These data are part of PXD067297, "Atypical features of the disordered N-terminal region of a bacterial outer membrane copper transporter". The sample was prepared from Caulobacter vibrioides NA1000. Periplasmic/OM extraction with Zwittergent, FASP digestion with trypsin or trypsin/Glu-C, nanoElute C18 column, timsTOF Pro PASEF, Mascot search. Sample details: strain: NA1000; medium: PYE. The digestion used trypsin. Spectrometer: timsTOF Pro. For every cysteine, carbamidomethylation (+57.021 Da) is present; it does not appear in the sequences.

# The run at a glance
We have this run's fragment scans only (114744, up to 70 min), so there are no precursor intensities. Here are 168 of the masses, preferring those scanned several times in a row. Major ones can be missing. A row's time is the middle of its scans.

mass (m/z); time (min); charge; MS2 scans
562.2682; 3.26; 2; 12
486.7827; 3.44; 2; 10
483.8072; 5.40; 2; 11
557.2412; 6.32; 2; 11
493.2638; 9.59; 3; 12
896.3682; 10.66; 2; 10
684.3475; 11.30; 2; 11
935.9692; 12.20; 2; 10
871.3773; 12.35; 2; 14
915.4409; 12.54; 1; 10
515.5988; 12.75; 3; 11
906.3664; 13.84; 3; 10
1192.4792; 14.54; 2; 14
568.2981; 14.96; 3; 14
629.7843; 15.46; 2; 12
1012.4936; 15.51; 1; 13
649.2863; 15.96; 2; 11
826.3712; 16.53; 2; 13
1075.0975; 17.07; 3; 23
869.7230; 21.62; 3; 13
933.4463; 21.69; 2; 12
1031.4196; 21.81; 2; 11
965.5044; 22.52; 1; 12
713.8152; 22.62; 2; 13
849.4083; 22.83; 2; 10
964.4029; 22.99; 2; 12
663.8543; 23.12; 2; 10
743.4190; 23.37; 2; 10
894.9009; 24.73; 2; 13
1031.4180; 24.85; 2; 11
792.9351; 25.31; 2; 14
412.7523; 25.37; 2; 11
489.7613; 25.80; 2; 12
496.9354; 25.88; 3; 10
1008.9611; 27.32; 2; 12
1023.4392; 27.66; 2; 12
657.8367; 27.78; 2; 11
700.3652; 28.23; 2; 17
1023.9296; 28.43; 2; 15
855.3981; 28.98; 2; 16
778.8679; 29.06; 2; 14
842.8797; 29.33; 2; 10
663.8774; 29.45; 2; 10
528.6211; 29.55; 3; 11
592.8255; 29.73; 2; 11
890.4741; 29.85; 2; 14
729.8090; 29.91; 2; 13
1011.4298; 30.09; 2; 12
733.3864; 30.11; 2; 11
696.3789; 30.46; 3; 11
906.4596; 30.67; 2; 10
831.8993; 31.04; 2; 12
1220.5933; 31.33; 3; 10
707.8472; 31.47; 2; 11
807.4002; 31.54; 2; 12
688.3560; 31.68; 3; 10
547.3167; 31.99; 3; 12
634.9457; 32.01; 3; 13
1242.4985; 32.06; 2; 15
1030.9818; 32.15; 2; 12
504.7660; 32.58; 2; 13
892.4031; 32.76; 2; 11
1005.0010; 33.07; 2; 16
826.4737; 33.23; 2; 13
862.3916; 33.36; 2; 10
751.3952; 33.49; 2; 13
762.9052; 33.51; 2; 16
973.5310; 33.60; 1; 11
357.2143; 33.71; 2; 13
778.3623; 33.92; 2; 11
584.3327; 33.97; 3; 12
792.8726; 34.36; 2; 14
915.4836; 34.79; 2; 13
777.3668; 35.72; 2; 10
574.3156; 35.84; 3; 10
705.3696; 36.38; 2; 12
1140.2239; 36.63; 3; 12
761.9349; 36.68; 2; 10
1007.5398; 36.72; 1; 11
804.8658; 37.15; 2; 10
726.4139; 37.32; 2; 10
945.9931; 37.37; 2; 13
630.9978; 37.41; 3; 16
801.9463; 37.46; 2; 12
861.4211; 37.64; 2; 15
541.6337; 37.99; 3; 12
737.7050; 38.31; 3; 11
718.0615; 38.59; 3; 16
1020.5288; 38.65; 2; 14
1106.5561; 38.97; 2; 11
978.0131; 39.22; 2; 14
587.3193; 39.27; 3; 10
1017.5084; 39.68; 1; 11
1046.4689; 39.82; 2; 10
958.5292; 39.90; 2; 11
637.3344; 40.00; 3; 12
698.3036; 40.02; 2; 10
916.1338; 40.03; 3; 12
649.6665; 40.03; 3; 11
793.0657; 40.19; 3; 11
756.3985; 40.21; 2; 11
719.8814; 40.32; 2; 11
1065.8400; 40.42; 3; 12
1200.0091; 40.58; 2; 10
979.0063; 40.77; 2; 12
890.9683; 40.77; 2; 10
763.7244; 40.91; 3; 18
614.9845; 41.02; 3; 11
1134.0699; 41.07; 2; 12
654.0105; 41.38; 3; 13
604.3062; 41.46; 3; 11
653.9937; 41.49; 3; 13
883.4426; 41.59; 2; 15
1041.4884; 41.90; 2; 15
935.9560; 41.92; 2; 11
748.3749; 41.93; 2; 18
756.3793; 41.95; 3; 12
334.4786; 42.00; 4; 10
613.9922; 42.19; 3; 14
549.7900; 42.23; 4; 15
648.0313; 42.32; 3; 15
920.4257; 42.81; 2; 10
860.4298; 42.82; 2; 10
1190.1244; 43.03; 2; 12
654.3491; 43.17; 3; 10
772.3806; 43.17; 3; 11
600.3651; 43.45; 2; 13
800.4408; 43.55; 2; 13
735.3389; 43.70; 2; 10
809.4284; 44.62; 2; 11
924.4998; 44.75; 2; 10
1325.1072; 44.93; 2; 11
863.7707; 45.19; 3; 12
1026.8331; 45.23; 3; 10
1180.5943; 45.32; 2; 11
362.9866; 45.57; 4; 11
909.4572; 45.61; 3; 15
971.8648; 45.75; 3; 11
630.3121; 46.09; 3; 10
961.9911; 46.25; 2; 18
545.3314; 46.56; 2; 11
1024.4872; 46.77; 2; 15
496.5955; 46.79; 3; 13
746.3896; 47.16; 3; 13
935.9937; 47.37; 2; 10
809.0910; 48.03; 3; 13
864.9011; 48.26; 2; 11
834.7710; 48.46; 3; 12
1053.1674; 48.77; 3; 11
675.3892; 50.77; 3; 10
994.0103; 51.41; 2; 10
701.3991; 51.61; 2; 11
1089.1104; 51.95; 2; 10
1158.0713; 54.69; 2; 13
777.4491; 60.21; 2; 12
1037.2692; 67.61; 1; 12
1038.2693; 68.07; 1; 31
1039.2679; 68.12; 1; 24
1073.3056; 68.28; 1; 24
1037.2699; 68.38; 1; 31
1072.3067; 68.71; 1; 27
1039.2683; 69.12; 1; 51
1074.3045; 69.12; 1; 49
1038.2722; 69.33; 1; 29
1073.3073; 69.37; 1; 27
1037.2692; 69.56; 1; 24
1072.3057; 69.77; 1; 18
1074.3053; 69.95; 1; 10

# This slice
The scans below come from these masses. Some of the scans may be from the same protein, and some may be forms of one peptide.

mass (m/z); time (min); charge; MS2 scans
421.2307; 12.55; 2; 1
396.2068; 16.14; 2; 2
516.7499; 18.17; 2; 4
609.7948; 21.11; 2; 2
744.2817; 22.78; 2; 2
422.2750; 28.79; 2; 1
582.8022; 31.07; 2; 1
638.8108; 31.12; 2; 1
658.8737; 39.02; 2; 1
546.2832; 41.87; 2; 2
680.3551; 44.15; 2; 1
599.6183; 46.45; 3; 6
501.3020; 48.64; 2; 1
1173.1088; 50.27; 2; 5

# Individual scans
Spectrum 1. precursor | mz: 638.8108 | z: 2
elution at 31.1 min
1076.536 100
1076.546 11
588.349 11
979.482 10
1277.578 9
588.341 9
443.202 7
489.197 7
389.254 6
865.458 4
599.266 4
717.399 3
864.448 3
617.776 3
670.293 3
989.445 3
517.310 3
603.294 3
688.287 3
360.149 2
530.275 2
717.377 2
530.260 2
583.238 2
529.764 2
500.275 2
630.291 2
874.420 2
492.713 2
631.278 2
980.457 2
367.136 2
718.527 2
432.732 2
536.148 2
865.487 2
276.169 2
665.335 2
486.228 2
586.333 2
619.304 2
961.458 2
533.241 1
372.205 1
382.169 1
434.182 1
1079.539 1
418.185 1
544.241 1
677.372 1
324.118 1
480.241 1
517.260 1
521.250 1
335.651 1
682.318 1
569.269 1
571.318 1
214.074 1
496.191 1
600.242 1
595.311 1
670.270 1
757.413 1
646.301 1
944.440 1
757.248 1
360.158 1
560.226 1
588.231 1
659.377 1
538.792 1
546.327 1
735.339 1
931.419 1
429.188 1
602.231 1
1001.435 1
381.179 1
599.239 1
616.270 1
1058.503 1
Ion assignments:
ion	m/z
y2	276.17
y3	389.25
y4	517.31
y5	588.35
y6	717.40
y7	864.45
y7++	432.73
y8	979.48
y9	1076.54
y10++	603.29
b5	560.23
y4-NH3	500.28
y5-NH3	571.32
y8-H2O	961.46
y9-H2O++	529.76
y9-NH3++	530.26
precursor-NH3++	630.29
internal-PDF	360.16
internal-EPDF	489.20
Peptide: AEPDFEAQLTR
Estimated confidence: 0.99
Source protein: Uncharacterized protein (CCNA_01722, A0A0H3C833)

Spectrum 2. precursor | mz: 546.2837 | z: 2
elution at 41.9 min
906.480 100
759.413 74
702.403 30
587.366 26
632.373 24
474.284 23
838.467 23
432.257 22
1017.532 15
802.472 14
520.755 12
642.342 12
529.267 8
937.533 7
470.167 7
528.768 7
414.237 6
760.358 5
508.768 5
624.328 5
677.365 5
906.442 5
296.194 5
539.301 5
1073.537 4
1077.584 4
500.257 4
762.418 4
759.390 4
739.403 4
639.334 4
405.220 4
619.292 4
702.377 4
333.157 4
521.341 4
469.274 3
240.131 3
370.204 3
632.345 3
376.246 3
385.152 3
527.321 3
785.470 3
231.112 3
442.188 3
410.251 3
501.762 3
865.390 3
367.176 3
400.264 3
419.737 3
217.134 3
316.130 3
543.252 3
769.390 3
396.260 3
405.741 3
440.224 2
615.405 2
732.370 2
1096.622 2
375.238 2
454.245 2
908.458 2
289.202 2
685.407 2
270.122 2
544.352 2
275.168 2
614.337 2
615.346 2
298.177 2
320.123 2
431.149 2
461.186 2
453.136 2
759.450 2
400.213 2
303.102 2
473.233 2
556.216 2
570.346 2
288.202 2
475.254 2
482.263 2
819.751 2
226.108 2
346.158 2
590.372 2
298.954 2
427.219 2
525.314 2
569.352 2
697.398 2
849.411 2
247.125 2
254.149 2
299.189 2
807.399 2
Ion assignments:
ion	m/z
y2	288.20
y3	474.28
y4	587.37
y5	702.40
y6	759.41
y7	906.48
b3	333.16
y4-H2O	569.35
y4-NH3	570.35
y8-NH3	1017.53
y8-H2O++	508.77
b3-NH3	316.13
internal-FGD	320.12
Peptide: GQFGDIWLR
Estimated confidence: 0.99
Source protein: Porphyromonas-type peptidyl-arginine deiminase (CCNA_00211, A0A0H3C5E1)

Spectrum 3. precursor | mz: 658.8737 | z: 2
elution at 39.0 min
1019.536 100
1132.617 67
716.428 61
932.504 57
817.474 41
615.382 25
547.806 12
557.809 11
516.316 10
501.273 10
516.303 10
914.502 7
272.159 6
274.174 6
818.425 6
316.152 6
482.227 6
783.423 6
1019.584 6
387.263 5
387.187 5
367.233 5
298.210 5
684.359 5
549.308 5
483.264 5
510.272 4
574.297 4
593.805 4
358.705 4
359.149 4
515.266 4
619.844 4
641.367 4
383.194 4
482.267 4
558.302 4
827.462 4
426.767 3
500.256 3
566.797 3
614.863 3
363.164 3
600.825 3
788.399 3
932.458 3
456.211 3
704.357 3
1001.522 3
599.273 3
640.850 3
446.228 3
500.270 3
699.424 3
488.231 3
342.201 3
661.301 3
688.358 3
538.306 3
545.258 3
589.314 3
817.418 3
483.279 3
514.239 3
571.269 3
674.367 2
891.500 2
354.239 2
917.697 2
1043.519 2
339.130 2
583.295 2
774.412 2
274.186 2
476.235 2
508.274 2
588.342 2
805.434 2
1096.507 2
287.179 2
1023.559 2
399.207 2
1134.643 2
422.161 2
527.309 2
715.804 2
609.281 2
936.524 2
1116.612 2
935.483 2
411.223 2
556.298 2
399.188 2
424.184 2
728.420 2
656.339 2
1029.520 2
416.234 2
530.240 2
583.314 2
Ion assignments:
ion	m/z
y2	274.19
y4	516.32
y5	615.38
y6	716.43
y7	817.47
y8	932.50
y9	1019.54
y9++	510.27
y10	1132.62
b3	298.21
b5	500.27
y8-H2O	914.50
y9-H2O	1001.52
y10-H2O++	557.81
y10-NH3++	558.30
b4-H2O	367.23
b6-H2O	583.31
b7-H2O	684.36
b8-H2O	783.42
internal-LSD	316.15
internal-VEI	342.20
Peptide: ALLSDTTVEIVR
Estimated confidence: 0.99
Source protein: Porphyromonas-type peptidyl-arginine deiminase (CCNA_00211, A0A0H3C5E1)

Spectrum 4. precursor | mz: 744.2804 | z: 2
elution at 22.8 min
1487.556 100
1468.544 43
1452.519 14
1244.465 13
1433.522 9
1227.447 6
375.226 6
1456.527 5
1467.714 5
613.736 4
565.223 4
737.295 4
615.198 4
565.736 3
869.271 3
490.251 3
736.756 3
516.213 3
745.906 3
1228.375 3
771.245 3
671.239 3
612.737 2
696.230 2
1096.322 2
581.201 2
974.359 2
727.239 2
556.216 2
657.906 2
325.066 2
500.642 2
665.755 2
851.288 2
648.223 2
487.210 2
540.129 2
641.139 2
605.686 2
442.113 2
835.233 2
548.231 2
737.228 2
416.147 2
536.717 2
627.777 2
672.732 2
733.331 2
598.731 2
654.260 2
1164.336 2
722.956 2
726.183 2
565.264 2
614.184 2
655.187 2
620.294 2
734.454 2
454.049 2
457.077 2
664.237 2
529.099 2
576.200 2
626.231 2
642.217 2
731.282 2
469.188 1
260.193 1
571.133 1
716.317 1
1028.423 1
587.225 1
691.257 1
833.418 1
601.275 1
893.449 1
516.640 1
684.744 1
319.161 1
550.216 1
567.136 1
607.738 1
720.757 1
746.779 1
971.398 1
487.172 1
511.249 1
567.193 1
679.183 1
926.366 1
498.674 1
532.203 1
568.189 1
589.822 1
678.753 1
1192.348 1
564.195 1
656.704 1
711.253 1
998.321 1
Ion assignments: none made
Peptide: unassigned

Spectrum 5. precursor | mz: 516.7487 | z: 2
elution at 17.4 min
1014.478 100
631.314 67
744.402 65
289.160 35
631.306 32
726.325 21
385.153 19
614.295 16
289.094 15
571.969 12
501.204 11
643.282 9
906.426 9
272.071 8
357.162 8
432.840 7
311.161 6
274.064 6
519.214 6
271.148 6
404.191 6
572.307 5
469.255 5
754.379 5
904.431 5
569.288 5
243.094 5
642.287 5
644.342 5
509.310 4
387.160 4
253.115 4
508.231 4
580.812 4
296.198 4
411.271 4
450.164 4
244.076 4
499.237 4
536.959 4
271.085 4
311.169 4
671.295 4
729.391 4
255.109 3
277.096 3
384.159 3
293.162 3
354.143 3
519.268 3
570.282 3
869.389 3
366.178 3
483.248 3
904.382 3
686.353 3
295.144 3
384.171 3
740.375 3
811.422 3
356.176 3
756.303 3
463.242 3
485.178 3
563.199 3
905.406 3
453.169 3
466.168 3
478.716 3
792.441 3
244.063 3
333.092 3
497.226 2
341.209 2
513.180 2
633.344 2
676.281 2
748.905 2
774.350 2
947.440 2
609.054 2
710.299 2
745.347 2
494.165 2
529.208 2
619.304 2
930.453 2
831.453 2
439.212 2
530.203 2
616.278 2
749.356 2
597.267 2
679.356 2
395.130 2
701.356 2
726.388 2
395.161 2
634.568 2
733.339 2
Ion assignments:
ion	m/z
y2	289.16
y3	404.19
y5	631.31
y6	744.40
y7	904.43
b2	289.09
y3-NH3	387.16
y4-NH3	501.20
y5-NH3	614.30
y6-H2O	726.39
b2-H2O	271.09
b2-NH3	272.07
b3-H2O	384.17
b3-NH3	385.15
b6-H2O	726.33
precursor-NH3++	508.23
Peptide: QCLLNDNR
Estimated confidence: 0.99
Source protein: Porphyromonas-type peptidyl-arginine deiminase (CCNA_00211, A0A0H3C5E1)

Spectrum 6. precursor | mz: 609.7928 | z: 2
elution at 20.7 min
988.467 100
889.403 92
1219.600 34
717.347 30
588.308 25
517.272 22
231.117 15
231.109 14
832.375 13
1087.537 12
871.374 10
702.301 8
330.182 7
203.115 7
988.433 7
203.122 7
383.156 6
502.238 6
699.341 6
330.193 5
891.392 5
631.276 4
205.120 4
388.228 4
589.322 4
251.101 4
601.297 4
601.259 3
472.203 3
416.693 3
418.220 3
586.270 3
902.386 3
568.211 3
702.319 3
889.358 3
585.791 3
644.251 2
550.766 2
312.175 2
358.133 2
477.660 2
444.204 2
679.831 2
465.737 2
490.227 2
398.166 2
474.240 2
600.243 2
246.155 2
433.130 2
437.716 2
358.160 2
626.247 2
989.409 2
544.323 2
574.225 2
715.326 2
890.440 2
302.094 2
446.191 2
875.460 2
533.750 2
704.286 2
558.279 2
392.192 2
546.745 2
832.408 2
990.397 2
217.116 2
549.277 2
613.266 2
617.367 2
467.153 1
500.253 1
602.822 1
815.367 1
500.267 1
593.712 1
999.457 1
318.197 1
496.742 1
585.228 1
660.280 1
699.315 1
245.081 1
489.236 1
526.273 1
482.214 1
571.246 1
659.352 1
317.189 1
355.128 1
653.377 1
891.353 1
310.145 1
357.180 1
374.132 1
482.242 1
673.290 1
Ion assignments:
ion	m/z
y2	246.16
y3	317.19
y4	388.23
y5	517.27
y6	588.31
y7	717.35
y8	832.38
y8++	416.69
y9	889.40
y10	988.47
y11	1087.54
b2	231.12
b3	330.18
b5	502.24
b6	631.28
b7	702.32
b9	902.39
y5-NH3	500.25
y7-H2O	699.34
y8-NH3	815.37
y9-H2O	871.37
b3-H2O	312.18
b6-H2O	613.27
a2	203.12
a5	474.24
Peptide: MVVGDEAEAAAR
Estimated confidence: 0.99
Source protein: Porphyromonas-type peptidyl-arginine deiminase (CCNA_00211, A0A0H3C5E1)

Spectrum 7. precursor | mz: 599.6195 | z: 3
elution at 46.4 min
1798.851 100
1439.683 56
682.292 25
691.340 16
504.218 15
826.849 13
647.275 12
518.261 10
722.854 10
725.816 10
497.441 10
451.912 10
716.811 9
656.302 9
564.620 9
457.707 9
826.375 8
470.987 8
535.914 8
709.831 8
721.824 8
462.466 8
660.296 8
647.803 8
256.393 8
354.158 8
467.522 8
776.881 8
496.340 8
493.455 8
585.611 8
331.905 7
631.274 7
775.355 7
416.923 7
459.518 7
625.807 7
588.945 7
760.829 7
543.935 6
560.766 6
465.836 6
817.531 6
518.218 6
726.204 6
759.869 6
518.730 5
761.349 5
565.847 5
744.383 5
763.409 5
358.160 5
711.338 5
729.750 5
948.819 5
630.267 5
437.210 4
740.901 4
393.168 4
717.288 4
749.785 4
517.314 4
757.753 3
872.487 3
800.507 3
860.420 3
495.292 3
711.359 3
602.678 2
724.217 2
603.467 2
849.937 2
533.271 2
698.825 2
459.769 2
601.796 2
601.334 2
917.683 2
Ion assignments: none made
Peptide: unassigned

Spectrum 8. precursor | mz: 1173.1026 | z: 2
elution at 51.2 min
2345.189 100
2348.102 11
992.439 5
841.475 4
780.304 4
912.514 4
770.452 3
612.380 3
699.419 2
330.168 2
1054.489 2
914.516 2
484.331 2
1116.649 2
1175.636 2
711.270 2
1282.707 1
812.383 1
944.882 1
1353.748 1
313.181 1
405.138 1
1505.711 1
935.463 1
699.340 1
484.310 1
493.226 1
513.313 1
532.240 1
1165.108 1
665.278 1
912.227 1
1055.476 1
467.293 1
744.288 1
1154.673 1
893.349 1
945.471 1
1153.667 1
Ion assignments:
ion	m/z
y4	484.33
y6	612.38
y7	699.42
y8	770.45
y9	841.48
y10	912.51
y11++	513.31
y12	1153.67
y13	1282.71
y14	1353.75
b4	493.23
b6	665.28
b7	780.30
b9	992.44
y4-NH3	467.29
b5-H2O	532.24
precursor	2345.19
internal-SLE	330.17
y12 isotope	1154.67
Peptide: YSLEGDDIVAEQIAAASGAPLVR
Estimated confidence: 0.99
Source protein: Porphyromonas-type peptidyl-arginine deiminase (CCNA_00211, A0A0H3C5E1)

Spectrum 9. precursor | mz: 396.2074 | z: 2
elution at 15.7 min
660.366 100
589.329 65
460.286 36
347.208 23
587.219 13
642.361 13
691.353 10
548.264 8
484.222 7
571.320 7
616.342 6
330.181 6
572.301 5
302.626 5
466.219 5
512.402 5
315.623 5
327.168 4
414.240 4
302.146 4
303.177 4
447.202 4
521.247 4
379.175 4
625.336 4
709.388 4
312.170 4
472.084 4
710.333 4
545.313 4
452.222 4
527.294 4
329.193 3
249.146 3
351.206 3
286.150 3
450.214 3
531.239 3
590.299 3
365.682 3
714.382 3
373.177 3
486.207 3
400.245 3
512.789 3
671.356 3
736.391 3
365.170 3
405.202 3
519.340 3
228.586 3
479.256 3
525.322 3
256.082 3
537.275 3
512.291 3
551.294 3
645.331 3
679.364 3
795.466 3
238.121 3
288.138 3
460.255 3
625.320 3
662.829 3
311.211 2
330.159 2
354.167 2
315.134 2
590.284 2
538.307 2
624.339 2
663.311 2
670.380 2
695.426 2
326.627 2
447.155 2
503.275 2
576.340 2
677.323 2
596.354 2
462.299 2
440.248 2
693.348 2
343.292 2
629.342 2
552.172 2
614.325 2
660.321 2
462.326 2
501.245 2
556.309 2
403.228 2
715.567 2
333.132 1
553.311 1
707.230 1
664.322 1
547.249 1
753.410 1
Ion assignments:
ion	m/z
y3	347.21
y4	460.29
y5	589.33
y6	660.37
y3-H2O	329.19
y3-NH3	330.18
y5-H2O	571.32
y5-NH3	572.30
y6-H2O	642.36
Peptide: MAEITAR
Estimated confidence: 0.95
Source protein: UDP-N-acetylenolpyruvoylglucosamine reductase (murB, B8H085)

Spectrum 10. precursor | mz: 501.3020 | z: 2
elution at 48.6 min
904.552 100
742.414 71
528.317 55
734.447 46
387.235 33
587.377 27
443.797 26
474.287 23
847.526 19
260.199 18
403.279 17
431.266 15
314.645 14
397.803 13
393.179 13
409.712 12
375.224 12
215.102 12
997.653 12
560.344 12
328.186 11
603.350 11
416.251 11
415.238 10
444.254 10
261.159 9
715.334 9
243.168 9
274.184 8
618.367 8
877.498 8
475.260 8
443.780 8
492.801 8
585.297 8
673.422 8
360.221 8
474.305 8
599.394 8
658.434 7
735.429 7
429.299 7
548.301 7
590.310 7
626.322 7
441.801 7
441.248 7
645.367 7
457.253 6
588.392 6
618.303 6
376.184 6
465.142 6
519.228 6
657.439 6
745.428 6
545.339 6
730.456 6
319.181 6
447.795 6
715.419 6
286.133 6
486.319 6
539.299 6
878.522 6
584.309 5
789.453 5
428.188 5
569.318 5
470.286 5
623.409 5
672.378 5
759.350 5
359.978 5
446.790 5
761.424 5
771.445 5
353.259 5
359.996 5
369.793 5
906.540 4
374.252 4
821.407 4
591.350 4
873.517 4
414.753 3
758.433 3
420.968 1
Ion assignments:
ion	m/z
y2	260.20
y3	375.22
y4	474.29
y5	587.38
y6	734.45
y7	847.53
y8	904.55
b4	415.24
b5	528.32
b7	742.41
y2-NH3	243.17
y8-H2O++	443.78
precursor-NH3++	492.80
internal-VD	215.10
internal-LF	261.16
internal-LVD	328.19
internal-GLFL	431.27
Peptide: PGLFLVDLK
Estimated confidence: 0.99
Source protein: Acyl-CoA dehydrogenase, short-chain specific (CCNA_02564, A0A0H3CA38)

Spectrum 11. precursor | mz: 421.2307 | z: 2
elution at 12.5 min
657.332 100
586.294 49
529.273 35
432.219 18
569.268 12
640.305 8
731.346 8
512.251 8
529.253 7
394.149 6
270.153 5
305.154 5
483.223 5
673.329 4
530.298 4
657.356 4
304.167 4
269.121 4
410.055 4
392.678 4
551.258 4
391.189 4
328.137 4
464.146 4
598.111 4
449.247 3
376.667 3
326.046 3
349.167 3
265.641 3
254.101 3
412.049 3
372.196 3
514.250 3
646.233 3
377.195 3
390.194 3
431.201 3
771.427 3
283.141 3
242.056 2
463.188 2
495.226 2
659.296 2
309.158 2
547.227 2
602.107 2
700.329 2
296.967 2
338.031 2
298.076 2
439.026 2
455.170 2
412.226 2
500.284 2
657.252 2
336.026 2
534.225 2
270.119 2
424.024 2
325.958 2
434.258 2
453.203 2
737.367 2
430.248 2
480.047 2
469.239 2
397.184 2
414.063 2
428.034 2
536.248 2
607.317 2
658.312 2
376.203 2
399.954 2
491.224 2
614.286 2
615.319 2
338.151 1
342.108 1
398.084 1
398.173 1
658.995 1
Ion assignments:
ion	m/z
y4	432.22
y5	529.27
y6	586.29
y7	657.33
y5-NH3	512.25
y6-NH3	569.27
y7-NH3	640.31
y8-NH3++	377.20
b6-H2O	449.25
precursor-H2O++	412.23
internal-AGPG	283.14
Peptide: ALAGPGAER
Estimated confidence: 0.99
Source protein: Porphyromonas-type peptidyl-arginine deiminase (CCNA_00211, A0A0H3C5E1)

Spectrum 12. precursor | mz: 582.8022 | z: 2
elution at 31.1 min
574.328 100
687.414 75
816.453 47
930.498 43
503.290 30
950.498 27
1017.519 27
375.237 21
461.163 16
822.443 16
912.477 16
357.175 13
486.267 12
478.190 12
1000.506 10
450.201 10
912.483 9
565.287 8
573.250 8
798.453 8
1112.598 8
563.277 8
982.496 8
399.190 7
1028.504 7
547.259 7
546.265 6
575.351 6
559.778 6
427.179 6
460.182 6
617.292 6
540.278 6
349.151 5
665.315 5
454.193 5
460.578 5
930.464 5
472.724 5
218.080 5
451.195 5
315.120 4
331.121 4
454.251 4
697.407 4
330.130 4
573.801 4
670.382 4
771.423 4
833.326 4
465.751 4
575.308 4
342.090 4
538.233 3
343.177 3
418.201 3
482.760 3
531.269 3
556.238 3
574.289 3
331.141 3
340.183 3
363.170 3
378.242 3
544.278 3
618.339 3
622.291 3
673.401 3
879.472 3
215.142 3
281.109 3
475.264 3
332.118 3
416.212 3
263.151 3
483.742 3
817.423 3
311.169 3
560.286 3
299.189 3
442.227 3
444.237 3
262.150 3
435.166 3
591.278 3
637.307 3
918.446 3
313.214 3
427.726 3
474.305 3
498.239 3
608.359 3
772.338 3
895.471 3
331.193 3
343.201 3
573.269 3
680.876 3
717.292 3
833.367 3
Ion assignments:
ion	m/z
y2	262.15
y3	375.24
y4	503.29
y5	574.33
y6	687.41
y7	816.45
y8	930.50
y8++	465.75
y9	1017.52
b3	349.15
b4	478.19
b5	591.28
y4-NH3	486.27
y6-NH3	670.38
y7-H2O	798.45
y8-H2O	912.48
y9-NH3	1000.51
b3-H2O	331.14
b3-NH3	332.12
b4-H2O	460.18
b4-NH3	461.16
b5-H2O	573.27
a5	563.28
precursor-H2O++	573.80
precursor-NH3++	574.29
internal-SNE	331.12
internal-NEL	357.18
internal-ELAQ	442.23
Peptide: FSNELAQLSR
Estimated confidence: 0.99
Source protein: Uncharacterized protein (CCNA_01722, A0A0H3C833)

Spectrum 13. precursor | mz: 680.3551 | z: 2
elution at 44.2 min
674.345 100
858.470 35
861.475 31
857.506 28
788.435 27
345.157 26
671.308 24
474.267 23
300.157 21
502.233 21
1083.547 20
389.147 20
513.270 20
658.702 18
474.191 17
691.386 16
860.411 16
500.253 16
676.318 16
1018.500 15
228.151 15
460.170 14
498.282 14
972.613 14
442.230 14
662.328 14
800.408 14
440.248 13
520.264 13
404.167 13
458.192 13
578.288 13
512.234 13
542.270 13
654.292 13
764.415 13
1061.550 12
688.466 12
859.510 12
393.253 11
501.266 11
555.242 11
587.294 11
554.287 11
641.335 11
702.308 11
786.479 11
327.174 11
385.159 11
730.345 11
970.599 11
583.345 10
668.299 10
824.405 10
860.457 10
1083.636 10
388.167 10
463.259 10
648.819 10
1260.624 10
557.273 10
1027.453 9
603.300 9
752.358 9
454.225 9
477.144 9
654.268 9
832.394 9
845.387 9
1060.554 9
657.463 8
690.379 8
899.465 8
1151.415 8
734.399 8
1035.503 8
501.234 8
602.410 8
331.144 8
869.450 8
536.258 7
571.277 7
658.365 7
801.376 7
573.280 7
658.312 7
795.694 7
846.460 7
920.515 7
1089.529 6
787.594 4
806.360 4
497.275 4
Ion assignments:
ion	m/z
y4	474.27
y6	674.35
y8	858.47
y9	1018.50
y11	1260.62
b4	502.23
y9-NH3++	501.23
Peptide: VELCAIAEELGR
Estimated confidence: 0.90
Source protein: Acyl-CoA dehydrogenase, short-chain specific (CCNA_02564, A0A0H3CA38)

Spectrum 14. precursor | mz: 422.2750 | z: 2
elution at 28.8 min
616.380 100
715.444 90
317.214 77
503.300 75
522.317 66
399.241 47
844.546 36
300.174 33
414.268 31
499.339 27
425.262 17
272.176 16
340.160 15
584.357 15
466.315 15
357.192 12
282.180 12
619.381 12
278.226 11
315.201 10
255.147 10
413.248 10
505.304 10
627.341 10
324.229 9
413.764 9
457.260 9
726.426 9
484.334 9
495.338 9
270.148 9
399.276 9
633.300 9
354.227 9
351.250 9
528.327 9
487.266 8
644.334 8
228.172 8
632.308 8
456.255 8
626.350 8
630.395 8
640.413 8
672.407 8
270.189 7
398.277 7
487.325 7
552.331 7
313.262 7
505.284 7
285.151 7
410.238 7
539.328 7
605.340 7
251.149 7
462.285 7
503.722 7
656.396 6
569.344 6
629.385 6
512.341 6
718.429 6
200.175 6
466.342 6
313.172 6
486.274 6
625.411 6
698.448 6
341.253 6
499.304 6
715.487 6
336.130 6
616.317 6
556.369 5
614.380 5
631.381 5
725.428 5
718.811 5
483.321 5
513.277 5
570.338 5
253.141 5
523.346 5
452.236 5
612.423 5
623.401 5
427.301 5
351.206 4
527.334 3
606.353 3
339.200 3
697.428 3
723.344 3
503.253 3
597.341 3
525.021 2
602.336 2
Ion assignments:
ion	m/z
y3	317.21
y4	503.30
y5	616.38
y6	715.44
b2	228.17
b3	341.25
b4	527.33
b5	640.41
b6	697.43
y4-NH3	486.27
y5-NH3++	300.17
b3-NH3	324.23
b5-NH3	623.40
a2	200.18
a3	313.26
a4	499.34
a5	612.42
precursor-NH3++	413.76
internal-WLG	357.19
Peptide: KVLWLGK
Estimated confidence: 0.98
Source protein: Porphyromonas-type peptidyl-arginine deiminase (CCNA_00211, A0A0H3C5E1)

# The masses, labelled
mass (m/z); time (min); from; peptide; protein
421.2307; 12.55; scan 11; ALAGPGAER; Porphyromonas-type peptidyl-arginine deiminase (A0A0H3C5E1)
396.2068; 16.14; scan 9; MAEITAR; murB
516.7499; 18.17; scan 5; QCLLNDNR; Porphyromonas-type peptidyl-arginine deiminase (A0A0H3C5E1)
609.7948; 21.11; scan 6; MVVGDEAEAAAR; Porphyromonas-type peptidyl-arginine deiminase (A0A0H3C5E1)
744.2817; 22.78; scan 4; unknown; -
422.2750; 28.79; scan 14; KVLWLGK; Porphyromonas-type peptidyl-arginine deiminase (A0A0H3C5E1)
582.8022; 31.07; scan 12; FSNELAQLSR; Uncharacterized protein (A0A0H3C833)
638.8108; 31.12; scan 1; AEPDFEAQLTR; Uncharacterized protein (A0A0H3C833)
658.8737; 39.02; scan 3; ALLSDTTVEIVR; Porphyromonas-type peptidyl-arginine deiminase (A0A0H3C5E1)
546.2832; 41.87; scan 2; GQFGDIWLR; Porphyromonas-type peptidyl-arginine deiminase (A0A0H3C5E1)
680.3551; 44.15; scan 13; VELCAIAEELGR; Acyl-CoA dehydrogenase, short-chain specific (A0A0H3CA38)
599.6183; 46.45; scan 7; unknown; -
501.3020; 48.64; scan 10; PGLFLVDLK; Acyl-CoA dehydrogenase, short-chain specific (A0A0H3CA38)
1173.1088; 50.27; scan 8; YSLEGDDIVAEQIAAASGAPLVR; Porphyromonas-type peptidyl-arginine deiminase (A0A0H3C5E1)

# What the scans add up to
- Scans 1 and 12: 2 peptides of Uncharacterized protein (CCNA_01722, A0A0H3C833). These scans cover residues 10-20 and 73-82 of its 134 residues.
- Scans 2, 3, 5, 6, 8, 11 and 14: 7 peptides of Porphyromonas-type peptidyl-arginine deiminase (CCNA_00211, A0A0H3C5E1). These scans cover residues 43-51, 55-87, 114-136, 159-166 and 187-193 of its 335 residues.
- Scans 10 and 13: 2 peptides of Acyl-CoA dehydrogenase, short-chain specific (CCNA_02564, A0A0H3CA38). These scans cover residues 70-81 and 173-181 of its 371 residues.